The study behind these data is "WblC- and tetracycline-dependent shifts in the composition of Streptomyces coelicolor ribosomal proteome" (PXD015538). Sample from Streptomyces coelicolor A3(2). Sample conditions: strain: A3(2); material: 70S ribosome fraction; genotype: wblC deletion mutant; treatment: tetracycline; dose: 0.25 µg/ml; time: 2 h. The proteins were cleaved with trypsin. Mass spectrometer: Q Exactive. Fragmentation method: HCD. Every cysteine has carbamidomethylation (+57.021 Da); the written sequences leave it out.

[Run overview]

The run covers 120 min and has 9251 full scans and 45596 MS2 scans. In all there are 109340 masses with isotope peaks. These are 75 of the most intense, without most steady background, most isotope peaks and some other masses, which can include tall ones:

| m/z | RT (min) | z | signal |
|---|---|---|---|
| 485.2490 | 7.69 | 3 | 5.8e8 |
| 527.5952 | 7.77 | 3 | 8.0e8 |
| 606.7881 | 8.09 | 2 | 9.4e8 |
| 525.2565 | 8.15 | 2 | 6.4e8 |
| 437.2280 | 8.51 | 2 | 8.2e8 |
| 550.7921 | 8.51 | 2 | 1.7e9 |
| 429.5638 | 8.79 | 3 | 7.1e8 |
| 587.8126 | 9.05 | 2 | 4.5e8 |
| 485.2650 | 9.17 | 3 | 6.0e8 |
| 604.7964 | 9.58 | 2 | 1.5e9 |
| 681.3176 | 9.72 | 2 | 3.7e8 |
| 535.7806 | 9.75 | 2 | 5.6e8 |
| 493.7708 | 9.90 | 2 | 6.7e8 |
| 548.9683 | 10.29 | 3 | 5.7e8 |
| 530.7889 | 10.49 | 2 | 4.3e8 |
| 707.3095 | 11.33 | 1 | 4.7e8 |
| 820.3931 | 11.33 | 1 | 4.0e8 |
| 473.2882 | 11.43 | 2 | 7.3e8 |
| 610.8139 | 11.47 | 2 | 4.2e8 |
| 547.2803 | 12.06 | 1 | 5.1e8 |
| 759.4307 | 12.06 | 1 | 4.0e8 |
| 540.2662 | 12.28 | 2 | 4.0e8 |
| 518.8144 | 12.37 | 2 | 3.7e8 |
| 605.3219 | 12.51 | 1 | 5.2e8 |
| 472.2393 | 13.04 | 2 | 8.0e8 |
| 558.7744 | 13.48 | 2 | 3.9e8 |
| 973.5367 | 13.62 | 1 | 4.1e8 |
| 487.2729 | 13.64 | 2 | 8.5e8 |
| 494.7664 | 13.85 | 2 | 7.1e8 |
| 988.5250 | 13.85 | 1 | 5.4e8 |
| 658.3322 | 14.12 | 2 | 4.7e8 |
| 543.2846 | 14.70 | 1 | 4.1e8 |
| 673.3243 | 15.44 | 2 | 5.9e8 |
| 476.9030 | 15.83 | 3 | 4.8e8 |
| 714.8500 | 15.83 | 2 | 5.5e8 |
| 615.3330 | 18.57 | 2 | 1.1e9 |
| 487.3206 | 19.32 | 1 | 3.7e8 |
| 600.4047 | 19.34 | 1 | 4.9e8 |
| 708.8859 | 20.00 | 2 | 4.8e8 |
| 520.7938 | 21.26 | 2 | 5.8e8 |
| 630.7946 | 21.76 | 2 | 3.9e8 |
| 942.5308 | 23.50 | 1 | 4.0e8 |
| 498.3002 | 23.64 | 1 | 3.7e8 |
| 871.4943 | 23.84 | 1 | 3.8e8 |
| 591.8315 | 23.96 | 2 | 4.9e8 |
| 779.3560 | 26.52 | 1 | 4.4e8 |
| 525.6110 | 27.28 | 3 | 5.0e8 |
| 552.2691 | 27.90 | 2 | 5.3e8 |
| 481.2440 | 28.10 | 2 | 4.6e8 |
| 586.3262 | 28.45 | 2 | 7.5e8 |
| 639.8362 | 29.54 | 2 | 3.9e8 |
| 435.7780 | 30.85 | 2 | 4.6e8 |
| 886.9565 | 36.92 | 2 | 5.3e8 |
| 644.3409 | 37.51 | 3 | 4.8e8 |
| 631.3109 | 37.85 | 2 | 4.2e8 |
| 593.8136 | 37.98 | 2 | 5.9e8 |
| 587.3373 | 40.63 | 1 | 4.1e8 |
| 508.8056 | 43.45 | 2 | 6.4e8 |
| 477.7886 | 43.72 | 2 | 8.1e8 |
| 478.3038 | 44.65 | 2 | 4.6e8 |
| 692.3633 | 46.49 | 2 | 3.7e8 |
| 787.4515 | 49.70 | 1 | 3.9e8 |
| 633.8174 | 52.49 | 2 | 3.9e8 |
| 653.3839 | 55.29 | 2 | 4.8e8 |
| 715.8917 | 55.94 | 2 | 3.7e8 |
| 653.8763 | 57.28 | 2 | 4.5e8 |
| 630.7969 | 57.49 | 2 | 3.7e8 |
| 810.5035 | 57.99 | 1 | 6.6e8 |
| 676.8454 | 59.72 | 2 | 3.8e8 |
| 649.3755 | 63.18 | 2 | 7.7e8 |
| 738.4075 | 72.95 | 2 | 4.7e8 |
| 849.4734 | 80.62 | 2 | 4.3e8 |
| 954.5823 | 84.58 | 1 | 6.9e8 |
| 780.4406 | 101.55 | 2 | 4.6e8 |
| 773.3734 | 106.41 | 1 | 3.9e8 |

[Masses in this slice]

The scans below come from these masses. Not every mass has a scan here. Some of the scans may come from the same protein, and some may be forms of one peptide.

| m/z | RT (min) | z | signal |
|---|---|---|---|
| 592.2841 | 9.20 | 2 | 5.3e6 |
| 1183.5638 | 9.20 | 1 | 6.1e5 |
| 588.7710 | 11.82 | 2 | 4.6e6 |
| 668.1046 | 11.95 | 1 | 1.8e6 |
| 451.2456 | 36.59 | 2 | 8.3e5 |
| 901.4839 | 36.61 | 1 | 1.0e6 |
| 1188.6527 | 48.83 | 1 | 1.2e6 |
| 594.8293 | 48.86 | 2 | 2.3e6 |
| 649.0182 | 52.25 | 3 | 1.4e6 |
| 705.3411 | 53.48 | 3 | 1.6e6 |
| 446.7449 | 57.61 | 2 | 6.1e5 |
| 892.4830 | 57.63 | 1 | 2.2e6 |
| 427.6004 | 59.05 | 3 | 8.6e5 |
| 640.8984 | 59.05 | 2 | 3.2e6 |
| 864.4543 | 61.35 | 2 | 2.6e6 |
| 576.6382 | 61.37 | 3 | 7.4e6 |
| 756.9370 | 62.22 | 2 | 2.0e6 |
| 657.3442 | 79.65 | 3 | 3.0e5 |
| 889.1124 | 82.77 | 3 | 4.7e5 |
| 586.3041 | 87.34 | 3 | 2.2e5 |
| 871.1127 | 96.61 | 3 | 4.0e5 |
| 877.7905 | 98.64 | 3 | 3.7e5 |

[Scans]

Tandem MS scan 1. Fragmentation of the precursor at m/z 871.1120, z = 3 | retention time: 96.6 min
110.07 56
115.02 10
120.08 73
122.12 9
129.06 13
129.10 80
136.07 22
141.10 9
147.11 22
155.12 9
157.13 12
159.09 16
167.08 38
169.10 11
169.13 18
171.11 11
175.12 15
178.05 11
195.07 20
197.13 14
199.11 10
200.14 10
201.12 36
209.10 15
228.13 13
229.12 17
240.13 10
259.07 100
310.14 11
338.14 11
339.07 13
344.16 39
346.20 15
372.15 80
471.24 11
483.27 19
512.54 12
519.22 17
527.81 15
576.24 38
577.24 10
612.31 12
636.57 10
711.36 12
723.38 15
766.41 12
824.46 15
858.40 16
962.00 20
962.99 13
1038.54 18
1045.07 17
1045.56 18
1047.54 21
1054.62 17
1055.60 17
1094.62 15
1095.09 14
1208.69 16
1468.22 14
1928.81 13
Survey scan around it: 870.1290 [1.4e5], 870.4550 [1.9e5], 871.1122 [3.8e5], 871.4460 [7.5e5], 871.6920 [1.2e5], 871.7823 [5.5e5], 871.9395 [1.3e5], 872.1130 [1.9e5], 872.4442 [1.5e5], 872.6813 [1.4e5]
Best candidate: (-17.03)-QM(+15.99)LFGLINRPDFDLQLVEHAQK - high
From: Hydrogenase (SCO1073, Q9K426)
Interpreted peaks:
m/z 110.07: Imm-H
m/z 120.08: Imm-F
m/z 129.10: y1-H2O
m/z 147.11: y1
m/z 171.11: internal GL
m/z 195.07: b2-CH4SO
m/z 200.14: internal IN-CO
m/z 201.12: internal DL-CO
m/z 209.10: internal HA
m/z 228.13: internal IN
m/z 229.12: internal DL
m/z 259.07: b2
m/z 338.14: internal EHA
m/z 344.16: a3
m/z 346.20: y3
m/z 372.15: b3
m/z 483.27: y4
m/z 519.22: b4
m/z 576.24: b5
m/z 612.31: y5
m/z 711.36: y6
m/z 824.46: y7
m/z 962.00: y16++
m/z 1038.54: y18-NH3++

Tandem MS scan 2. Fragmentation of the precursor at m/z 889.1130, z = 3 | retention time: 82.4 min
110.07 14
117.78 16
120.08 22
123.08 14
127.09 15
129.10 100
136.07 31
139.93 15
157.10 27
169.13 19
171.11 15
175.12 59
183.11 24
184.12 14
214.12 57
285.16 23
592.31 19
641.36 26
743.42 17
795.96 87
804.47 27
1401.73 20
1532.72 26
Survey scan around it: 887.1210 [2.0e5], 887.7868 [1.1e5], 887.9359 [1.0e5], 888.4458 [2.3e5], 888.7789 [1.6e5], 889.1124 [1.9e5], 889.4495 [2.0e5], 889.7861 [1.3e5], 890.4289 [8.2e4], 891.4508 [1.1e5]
Best candidate: not identified

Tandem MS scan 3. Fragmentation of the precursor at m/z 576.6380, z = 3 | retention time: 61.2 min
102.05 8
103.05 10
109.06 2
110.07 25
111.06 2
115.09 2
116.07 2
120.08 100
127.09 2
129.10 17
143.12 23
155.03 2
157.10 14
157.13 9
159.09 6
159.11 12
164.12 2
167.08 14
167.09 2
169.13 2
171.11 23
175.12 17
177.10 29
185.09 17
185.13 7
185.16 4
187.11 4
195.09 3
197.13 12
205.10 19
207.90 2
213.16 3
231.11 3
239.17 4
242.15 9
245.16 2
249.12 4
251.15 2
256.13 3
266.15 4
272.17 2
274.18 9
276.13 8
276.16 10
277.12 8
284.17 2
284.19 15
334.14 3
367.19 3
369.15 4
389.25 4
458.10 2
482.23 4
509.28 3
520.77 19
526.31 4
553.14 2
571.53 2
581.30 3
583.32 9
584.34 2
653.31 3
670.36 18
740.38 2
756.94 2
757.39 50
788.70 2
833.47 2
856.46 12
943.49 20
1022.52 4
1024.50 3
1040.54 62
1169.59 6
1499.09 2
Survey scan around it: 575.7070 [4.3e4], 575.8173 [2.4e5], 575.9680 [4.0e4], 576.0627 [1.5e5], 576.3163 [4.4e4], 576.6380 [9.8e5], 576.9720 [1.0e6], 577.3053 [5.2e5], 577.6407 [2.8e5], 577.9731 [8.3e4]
Best candidate: LGLAGFEPSVSSGHLTR - very high
From: Hydrogenase (SCO1073, Q9K426)
Interpreted peaks:
m/z 102.05: Imm-E
m/z 110.07: Imm-H
m/z 120.08: Imm-F
m/z 143.12: a2
m/z 157.10: internal PS-CO
m/z 157.13: internal LA-CO
m/z 159.11: internal SV-CO
m/z 167.08: internal PS-H2O
m/z 167.09: internal GH-CO
m/z 171.11: b2
m/z 175.12: y1
m/z 177.10: internal GF-CO
m/z 185.09: internal PS
m/z 185.13: internal LA
m/z 187.11: internal SV
m/z 195.09: internal GH
m/z 205.10: internal GF
m/z 242.15: internal GLA
m/z 249.12: internal FE-CO
m/z 251.15: internal HL
m/z 276.13: internal AGF
m/z 276.16: y2
m/z 277.12: internal FE
m/z 284.19: b3
m/z 334.14: internal GFE
m/z 369.15: internal SSGH
m/z 389.25: y3
m/z 509.28: y4-NH3
m/z 520.77: y10++
m/z 526.31: y4
m/z 583.32: y5
m/z 670.36: y6
m/z 757.39: y7
m/z 856.46: y8
m/z 943.49: y9
m/z 1022.52: y10-H2O
m/z 1040.54: y10
m/z 1169.59: y11

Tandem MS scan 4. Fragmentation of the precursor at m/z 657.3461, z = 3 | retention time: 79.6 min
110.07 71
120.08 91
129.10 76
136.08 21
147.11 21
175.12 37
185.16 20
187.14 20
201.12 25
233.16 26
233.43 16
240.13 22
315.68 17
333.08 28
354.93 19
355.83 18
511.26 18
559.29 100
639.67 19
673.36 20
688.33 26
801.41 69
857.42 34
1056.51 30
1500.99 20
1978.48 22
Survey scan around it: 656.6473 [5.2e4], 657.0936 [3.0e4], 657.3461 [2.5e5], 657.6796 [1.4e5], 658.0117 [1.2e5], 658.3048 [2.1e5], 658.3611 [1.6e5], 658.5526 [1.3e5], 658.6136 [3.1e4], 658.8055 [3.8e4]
Best candidate: GRVLVCGDAAGLLEPWTR - high
From: Hydrogenase (SCO1073, Q9K426)
Interpreted peaks:
m/z 175.12: y1
m/z 333.08: internal CGD
m/z 559.29: y4
m/z 688.33: y5
m/z 801.41: y6
m/z 857.42: b8
m/z 1056.51: b11

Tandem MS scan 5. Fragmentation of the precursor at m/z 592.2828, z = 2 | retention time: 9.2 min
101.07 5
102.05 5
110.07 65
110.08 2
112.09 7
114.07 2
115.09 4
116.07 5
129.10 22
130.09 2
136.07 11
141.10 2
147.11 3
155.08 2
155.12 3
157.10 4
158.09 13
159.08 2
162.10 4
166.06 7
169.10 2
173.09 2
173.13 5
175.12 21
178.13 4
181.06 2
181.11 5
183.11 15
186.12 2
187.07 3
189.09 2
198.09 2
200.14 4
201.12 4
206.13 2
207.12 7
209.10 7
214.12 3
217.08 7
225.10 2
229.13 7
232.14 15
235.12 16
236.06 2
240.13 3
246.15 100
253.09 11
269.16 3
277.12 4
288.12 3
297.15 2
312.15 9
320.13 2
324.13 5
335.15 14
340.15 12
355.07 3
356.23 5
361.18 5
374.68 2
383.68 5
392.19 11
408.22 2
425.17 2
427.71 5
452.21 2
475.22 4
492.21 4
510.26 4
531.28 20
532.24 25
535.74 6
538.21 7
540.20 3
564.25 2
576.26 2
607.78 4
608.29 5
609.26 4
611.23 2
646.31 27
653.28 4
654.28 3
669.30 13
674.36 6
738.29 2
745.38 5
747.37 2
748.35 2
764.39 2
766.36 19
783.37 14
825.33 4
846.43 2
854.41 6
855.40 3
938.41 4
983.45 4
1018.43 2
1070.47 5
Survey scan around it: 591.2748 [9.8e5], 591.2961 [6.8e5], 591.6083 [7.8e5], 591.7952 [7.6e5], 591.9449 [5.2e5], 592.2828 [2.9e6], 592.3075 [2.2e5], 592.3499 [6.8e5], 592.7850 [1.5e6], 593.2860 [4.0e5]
Best candidate: ISEAHDAVDAR - very high
From: Hydrogenase (SCO1073, Q9K426)
Interpreted peaks:
m/z 102.05: Imm-E
m/z 110.07: Imm-H
m/z 112.09: Imm-R-NH3
m/z 158.09: y1-NH3
m/z 159.08: internal DA-CO
m/z 173.13: a2
m/z 175.12: y1
m/z 181.11: internal AH-CO
m/z 183.11: b2-H2O
m/z 187.07: internal DA
m/z 189.09: internal SE-CO
m/z 201.12: b2
m/z 209.10: internal AH
m/z 217.08: internal SE
m/z 225.10: internal HD-CO
m/z 229.13: y2-NH3
m/z 246.15: y2
m/z 253.09: internal HD
m/z 288.12: internal SEA
m/z 312.15: b3-H2O
m/z 324.13: internal AHD
m/z 361.18: y3
m/z 392.19: y7++
m/z 425.17: internal SEAH
m/z 427.71: y8++
m/z 531.28: y5
m/z 535.74: y10++
m/z 646.31: y6
m/z 653.28: b6
m/z 783.37: y7
m/z 854.41: y8
m/z 938.41: b9
m/z 983.45: y9
m/z 1070.47: y10

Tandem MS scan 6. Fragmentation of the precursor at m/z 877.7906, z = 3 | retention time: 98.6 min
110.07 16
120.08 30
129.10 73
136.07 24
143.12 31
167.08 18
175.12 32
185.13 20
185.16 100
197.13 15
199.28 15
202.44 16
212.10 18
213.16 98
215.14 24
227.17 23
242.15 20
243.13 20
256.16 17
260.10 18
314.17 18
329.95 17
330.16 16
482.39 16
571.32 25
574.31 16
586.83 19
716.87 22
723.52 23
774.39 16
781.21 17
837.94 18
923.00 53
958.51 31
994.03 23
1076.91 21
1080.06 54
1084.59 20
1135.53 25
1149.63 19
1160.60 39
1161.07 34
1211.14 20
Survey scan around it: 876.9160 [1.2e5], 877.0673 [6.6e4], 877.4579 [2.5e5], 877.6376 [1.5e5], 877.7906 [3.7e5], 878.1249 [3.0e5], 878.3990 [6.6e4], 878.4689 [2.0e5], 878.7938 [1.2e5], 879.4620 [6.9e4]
Best candidate: VLVCGDAAGLLEPWTREGISFALR isolated at M+1 - high
From: Hydrogenase (SCO1073, Q9K426)
Interpreted peaks:
m/z 120.08: Imm-F
m/z 175.12: y1
m/z 185.16: a2
m/z 213.16: b2
m/z 242.15: internal AGL
m/z 716.87: y12++
m/z 837.94: y14++
m/z 923.00: y16++
m/z 958.51: y17++
m/z 994.03: y18++
m/z 1080.06: y20++
m/z 1149.63: y10

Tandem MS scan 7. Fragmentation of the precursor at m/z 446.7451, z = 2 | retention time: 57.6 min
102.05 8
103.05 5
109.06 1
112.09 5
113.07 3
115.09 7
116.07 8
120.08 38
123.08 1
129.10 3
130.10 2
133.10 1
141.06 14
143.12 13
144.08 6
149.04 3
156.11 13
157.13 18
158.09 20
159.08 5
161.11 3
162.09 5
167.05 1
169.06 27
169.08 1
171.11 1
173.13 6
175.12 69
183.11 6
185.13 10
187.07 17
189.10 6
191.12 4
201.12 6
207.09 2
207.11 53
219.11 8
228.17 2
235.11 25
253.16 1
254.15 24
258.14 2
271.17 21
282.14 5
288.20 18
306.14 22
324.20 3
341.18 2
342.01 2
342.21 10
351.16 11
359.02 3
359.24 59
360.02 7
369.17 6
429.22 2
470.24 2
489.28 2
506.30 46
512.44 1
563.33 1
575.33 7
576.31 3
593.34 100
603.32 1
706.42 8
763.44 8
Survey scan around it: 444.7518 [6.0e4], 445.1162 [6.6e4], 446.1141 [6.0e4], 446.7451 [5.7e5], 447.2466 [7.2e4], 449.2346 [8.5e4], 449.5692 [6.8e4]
Best candidate: EGISFALR - very high
From: Hydrogenase (SCO1073, Q9K426)
Interpreted peaks:
m/z 102.05: a1
m/z 112.09: Imm-R-NH3
m/z 120.08: Imm-F
m/z 143.12: internal GI-CO
m/z 157.13: internal AL-CO
m/z 158.09: y1-NH3
m/z 159.08: a2
m/z 169.06: b2-H2O
m/z 171.11: internal GI
m/z 173.13: internal IS-CO
m/z 175.12: y1
m/z 183.11: internal IS-H2O
m/z 185.13: internal AL
m/z 187.07: b2
m/z 191.12: internal FA-CO
m/z 201.12: internal IS
m/z 207.11: internal SF-CO
m/z 219.11: internal FA
m/z 235.11: internal SF
m/z 258.14: internal GIS
m/z 271.17: y2-NH3
m/z 282.14: b3-H2O
m/z 288.20: y2
m/z 306.14: internal SFA
m/z 342.21: y3-NH3
m/z 359.24: y3
m/z 369.17: b4-H2O
m/z 489.28: y4-NH3
m/z 506.30: y4
m/z 575.33: y5-H2O
m/z 576.31: y5-NH3
m/z 593.34: y5
m/z 706.42: y6
m/z 763.44: y7

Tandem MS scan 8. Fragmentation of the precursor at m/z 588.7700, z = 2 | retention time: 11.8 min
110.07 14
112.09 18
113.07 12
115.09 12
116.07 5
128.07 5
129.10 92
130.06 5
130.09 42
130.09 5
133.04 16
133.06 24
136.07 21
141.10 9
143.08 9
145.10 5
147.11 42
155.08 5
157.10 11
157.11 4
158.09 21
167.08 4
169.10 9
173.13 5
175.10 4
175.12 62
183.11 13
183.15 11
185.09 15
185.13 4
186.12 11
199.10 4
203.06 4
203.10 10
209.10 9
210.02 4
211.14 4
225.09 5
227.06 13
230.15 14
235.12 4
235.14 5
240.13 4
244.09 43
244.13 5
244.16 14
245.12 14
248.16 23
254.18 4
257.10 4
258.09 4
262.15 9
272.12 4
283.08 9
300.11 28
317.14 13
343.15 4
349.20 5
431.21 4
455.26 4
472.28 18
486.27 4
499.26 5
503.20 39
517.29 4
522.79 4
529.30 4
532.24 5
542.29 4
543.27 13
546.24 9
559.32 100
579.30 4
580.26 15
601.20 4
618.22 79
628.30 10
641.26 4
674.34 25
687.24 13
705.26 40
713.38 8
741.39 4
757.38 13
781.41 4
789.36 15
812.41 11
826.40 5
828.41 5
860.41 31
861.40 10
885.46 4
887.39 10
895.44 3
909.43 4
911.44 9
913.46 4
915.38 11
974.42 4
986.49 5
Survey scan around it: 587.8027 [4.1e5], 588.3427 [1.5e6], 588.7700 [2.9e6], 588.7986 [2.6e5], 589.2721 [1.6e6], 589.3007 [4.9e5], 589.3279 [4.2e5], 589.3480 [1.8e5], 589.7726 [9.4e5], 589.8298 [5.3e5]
Best candidate: CRADDSPLSR - very high
From: Hydrogenase (SCO1073, Q9K426)
Interpreted peaks:
m/z 112.09: Imm-R-NH3
m/z 133.04: a1
m/z 157.10: internal SP-CO
m/z 157.11: y1-H2O
m/z 158.09: y1-NH3
m/z 167.08: internal SP-H2O
m/z 175.12: y1
m/z 183.15: internal PL-CO
m/z 185.09: internal SP
m/z 211.14: internal PL
m/z 245.12: y2-NH3
m/z 262.15: y2
m/z 300.11: b2-NH3
m/z 317.14: b2
m/z 455.26: y4-NH3
m/z 472.28: y4
m/z 503.20: b4
m/z 542.29: y5-NH3
m/z 559.32: y5
m/z 580.26: parent-NH3++
m/z 601.20: b5-NH3
m/z 618.22: b5
m/z 674.34: y6
m/z 687.24: b6-H2O
m/z 705.26: b6
m/z 789.36: y7
m/z 860.41: y8
m/z 887.39: a8
m/z 915.38: b8

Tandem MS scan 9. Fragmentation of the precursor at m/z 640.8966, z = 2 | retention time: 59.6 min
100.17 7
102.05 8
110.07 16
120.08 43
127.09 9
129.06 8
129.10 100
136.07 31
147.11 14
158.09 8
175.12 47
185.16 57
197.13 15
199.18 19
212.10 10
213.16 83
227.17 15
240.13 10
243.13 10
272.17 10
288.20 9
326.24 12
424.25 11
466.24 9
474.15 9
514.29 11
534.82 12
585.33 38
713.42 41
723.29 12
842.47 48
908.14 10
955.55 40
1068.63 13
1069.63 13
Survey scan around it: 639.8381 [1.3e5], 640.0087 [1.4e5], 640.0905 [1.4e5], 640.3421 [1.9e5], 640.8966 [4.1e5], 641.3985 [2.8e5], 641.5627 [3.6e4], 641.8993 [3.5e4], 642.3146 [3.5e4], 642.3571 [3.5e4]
Best candidate: VLLLEKAELPR - very high
From: Hydrogenase (SCO1073, Q9K426)
Interpreted peaks:
m/z 102.05: Imm-E
m/z 158.09: y1-NH3
m/z 175.12: y1
m/z 185.16: a2
m/z 199.18: internal LL-CO
m/z 213.16: b2
m/z 227.17: internal LL
m/z 243.13: internal LE
m/z 272.17: y2
m/z 326.24: b3
m/z 514.29: y4
m/z 534.82: y9++
m/z 585.33: y5
m/z 713.42: y6
m/z 842.47: y7
m/z 955.55: y8
m/z 1068.63: y9
m/z 1069.63: y9 13C

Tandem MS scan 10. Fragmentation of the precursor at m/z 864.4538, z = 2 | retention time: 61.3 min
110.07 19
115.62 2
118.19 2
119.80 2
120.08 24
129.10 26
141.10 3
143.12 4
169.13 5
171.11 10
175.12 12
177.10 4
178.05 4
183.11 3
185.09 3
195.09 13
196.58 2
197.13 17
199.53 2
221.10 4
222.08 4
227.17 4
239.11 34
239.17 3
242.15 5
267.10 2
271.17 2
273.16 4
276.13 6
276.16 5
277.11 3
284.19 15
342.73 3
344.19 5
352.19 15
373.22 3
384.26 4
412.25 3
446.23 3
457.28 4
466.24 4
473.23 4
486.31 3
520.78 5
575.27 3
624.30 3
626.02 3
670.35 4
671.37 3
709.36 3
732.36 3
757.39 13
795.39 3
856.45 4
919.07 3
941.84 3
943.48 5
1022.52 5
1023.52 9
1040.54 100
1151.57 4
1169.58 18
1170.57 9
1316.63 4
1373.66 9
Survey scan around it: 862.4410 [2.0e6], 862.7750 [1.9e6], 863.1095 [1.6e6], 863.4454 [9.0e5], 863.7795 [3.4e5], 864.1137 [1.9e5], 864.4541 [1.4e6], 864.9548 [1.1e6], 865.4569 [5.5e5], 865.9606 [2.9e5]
Same neutral mass as scan 3, at another charge and at about the same time. The peaks in common include scan 3's y2, y6, y7, y8, y9, y10, y10++ and y11.
Best candidate: LGLAGFEPSVSSGHLTR - very high
From: Hydrogenase (SCO1073, Q9K426)
Interpreted peaks:
m/z 110.07: Imm-H
m/z 120.08: Imm-F
m/z 143.12: a2
m/z 171.11: b2
m/z 175.12: y1
m/z 185.09: internal PS
m/z 195.09: internal GH
m/z 242.15: internal GLA
m/z 276.13: internal AGF
m/z 276.16: y2
m/z 277.11: internal FE
m/z 284.19: b3
m/z 352.19: internal HLT
m/z 384.26: a5
m/z 412.25: b5
m/z 520.78: y10++
m/z 670.35: y6
m/z 757.39: y7
m/z 856.45: y8
m/z 943.48: y9
m/z 1022.52: y10-H2O
m/z 1023.52: y10-NH3
m/z 1040.54: y10
m/z 1151.57: y11-H2O
m/z 1169.58: y11
m/z 1316.63: y12
m/z 1373.66: y13

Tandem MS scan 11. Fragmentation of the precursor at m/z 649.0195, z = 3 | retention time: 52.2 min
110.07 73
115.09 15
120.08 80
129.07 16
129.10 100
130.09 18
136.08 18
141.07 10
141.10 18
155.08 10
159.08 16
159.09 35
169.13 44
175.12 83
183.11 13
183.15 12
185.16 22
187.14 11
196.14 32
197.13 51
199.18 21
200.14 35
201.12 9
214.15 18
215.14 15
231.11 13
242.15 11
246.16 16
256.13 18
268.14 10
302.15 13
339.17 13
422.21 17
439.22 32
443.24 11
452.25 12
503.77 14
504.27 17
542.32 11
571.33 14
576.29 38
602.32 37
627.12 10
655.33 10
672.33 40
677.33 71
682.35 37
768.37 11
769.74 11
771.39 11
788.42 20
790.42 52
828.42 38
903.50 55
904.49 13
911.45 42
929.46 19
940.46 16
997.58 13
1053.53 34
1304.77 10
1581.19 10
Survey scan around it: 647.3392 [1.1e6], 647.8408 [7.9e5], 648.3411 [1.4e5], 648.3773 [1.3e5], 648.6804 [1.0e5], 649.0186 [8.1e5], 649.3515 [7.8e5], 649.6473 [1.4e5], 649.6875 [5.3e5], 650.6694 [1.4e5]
Best candidate: VRETGEVGTLLITHYTR - very high
From: ABC transporter ATP-binding subunit (SCO1922, Q9XAD4)
Interpreted peaks:
m/z 110.07: Imm-H
m/z 120.08: b2-NH3++
m/z 136.08: Imm-Y
m/z 141.07: internal TG-H2O
m/z 159.08: internal TG
m/z 175.12: y1
m/z 187.14: internal TL-CO
m/z 197.13: internal TL-H2O
m/z 215.14: internal TL
m/z 339.17: y5++
m/z 439.22: y3
m/z 443.24: y7-H2O++
m/z 452.25: y7++
m/z 576.29: y4
m/z 672.33: b6
m/z 677.33: y5
m/z 771.39: b7
m/z 790.42: y6
m/z 828.42: b8
m/z 903.50: y7
m/z 911.45: b9-H2O
m/z 929.46: b9

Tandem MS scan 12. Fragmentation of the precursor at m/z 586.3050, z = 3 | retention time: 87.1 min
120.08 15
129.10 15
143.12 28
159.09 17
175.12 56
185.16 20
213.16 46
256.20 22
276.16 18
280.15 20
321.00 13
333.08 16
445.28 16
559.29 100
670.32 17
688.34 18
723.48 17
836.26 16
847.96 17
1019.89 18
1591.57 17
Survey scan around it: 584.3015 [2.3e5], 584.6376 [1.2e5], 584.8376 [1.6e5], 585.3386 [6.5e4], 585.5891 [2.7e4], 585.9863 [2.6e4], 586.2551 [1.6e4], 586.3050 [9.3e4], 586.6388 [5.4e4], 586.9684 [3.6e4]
Relative to scan 4, the neutral mass is about 213.12 Da lighter. Shared peaks include scan 4's y1, y4 and y5.
Best candidate: VLVCGDAAGLLEPWTR - high
From: Hydrogenase (SCO1073, Q9K426)
Interpreted peaks:
m/z 159.09: Imm-W
m/z 175.12: y1
m/z 185.16: a2
m/z 213.16: b2
m/z 276.16: y2
m/z 280.15: y4++
m/z 333.08: internal CGD
m/z 559.29: y4
m/z 670.32: y5-H2O
m/z 688.34: y5

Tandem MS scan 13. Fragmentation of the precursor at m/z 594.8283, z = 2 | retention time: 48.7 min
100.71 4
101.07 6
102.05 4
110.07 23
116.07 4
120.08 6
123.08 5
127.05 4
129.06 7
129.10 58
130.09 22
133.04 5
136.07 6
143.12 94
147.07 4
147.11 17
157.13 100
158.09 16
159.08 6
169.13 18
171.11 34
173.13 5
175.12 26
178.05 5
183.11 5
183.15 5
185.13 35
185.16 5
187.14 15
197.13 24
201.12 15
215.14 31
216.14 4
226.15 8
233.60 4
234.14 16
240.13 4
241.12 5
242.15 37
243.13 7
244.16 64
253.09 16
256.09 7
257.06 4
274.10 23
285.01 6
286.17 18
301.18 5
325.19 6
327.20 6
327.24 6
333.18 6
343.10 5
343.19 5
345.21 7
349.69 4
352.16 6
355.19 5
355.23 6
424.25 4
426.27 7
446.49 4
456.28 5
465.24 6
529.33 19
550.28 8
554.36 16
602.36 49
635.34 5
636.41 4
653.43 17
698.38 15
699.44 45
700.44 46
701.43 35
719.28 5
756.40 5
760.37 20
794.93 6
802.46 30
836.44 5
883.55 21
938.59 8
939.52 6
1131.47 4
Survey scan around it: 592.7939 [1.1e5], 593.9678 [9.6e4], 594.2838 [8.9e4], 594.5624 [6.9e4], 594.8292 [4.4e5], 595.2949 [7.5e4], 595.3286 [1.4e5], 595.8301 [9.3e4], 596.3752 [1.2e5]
Best candidate: GDTLTVGVISAR - high
From: Hydrogenase (SCO1073, Q9K426)
Interpreted peaks:
m/z 158.09: y1-NH3
m/z 175.12: y1
m/z 256.09: b3-H2O
m/z 274.10: b3
m/z 333.18: y3
m/z 602.36: y6
m/z 701.43: y7
m/z 802.46: y8

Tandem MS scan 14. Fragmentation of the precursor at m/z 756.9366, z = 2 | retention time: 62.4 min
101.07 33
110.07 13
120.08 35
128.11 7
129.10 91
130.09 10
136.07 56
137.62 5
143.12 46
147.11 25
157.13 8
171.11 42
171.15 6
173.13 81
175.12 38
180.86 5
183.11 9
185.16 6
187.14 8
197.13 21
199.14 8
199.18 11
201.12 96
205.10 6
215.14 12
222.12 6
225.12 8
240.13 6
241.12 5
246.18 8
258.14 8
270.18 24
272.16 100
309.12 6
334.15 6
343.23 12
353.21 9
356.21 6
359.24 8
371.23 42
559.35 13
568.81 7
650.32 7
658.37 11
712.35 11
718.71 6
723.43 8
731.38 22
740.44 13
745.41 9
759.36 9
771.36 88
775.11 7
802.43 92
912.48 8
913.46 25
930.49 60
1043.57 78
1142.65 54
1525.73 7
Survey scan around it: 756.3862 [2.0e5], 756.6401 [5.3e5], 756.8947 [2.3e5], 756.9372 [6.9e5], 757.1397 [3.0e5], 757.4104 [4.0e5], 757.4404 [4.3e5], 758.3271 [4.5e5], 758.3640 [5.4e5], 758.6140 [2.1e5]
Best candidate: TVAVVLQGGETVLAR - very high
From: Hydrogenase (SCO1073, Q9K426)
Interpreted peaks:
m/z 101.07: Imm-Q
m/z 143.12: internal VA-CO
m/z 171.11: internal VA
m/z 171.15: internal VV-CO
m/z 173.13: a2
m/z 175.12: y1
m/z 183.11: b2-H2O
m/z 199.14: internal VV
m/z 201.12: b2
m/z 270.18: internal VAV
m/z 272.16: b3
m/z 343.23: a4
m/z 353.21: b4-H2O
m/z 359.24: y3
m/z 371.23: b4
m/z 559.35: y5
m/z 745.41: y7
m/z 802.43: y8
m/z 912.48: y9-H2O
m/z 913.46: y9-NH3
m/z 930.49: y9
m/z 1043.57: y10
m/z 1142.65: y11

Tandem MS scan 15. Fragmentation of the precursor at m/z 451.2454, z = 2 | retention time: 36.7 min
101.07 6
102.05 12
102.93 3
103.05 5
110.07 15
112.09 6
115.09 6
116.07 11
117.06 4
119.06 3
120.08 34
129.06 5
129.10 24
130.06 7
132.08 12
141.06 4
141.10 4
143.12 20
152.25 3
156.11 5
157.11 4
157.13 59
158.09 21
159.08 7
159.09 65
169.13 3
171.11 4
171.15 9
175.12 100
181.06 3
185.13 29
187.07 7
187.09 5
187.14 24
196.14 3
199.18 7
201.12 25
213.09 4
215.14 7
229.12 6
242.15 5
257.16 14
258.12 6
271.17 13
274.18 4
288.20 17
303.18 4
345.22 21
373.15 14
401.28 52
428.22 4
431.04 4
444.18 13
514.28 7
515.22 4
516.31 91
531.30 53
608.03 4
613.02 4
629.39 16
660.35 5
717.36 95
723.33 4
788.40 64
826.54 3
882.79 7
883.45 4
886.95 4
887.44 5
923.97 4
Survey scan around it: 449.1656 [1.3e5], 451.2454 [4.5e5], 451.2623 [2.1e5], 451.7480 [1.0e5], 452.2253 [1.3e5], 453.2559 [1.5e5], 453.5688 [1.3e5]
Best candidate: LAGEWAVR - very high
From: Hydrogenase (SCO1073, Q9K426)
Interpreted peaks:
m/z 101.07: internal AG-CO
m/z 102.05: Imm-E
m/z 112.09: Imm-R-NH3
m/z 129.06: internal AG
m/z 143.12: internal AV-CO
m/z 157.11: y1-H2O
m/z 157.13: a2
m/z 158.09: y1-NH3
m/z 159.08: internal GE-CO
m/z 159.09: Imm-W
m/z 171.11: internal AV
m/z 175.12: y1
m/z 185.13: b2
m/z 187.07: internal GE
m/z 242.15: b3
m/z 257.16: y2-NH3
m/z 258.12: internal WA
m/z 274.18: y2
m/z 345.22: y3
m/z 373.15: internal GEW
m/z 444.18: internal AGEW
m/z 514.28: y4-NH3
m/z 531.30: y4
m/z 660.35: y5
m/z 717.36: y6
m/z 788.40: y7

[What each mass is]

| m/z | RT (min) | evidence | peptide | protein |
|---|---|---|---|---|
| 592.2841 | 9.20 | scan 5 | ISEAHDAVDAR | Hydrogenase (Q9K426) |
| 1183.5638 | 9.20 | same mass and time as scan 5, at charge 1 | ISEAHDAVDAR | Hydrogenase (Q9K426) |
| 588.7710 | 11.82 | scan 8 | CRADDSPLSR | Hydrogenase (Q9K426) |
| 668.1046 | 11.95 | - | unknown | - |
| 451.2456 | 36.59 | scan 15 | LAGEWAVR | Hydrogenase (Q9K426) |
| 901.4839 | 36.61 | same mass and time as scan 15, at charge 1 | LAGEWAVR | Hydrogenase (Q9K426) |
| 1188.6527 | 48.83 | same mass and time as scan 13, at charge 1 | GDTLTVGVISAR | Hydrogenase (Q9K426) |
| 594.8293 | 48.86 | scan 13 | GDTLTVGVISAR | Hydrogenase (Q9K426) |
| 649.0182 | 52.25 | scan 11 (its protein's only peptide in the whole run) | VRETGEVGTLLITHYTR | ABC transporter ATP-binding subunit (Q9XAD4) (rests on one peptide) |
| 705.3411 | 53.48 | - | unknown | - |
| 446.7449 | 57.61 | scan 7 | EGISFALR | Hydrogenase (Q9K426) |
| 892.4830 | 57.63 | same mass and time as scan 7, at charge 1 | EGISFALR | Hydrogenase (Q9K426) |
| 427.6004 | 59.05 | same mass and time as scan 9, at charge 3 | VLLLEKAELPR | Hydrogenase (Q9K426) |
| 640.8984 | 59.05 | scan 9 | VLLLEKAELPR | Hydrogenase (Q9K426) |
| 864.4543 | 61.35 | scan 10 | LGLAGFEPSVSSGHLTR | Hydrogenase (Q9K426) |
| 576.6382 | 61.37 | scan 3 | LGLAGFEPSVSSGHLTR | Hydrogenase (Q9K426) |
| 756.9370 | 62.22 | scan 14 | TVAVVLQGGETVLAR | Hydrogenase (Q9K426) |
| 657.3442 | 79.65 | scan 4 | GRVLVCGDAAGLLEPWTR | Hydrogenase (Q9K426) |
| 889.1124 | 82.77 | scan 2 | unknown | - |
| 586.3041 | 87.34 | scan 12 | VLVCGDAAGLLEPWTR | Hydrogenase (Q9K426) |
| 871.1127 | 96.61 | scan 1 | (-17.03)-QM(+15.99)LFGLINRPDFDLQLVEHAQK | Hydrogenase (Q9K426) |
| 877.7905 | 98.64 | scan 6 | VLVCGDAAGLLEPWTREGISFALR isolated at M+1 | Hydrogenase (Q9K426) |

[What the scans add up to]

- Scans 1, 3, 4, 5, 6, 7, 8, 9, 10, 12, 13, 14 and 15: 12 peptides of Hydrogenase (SCO1073, Q9K426). These scans cover residues 40-50, 97-118, 144-158, 221-232, 249-301 and 305-323 of its 422 residues.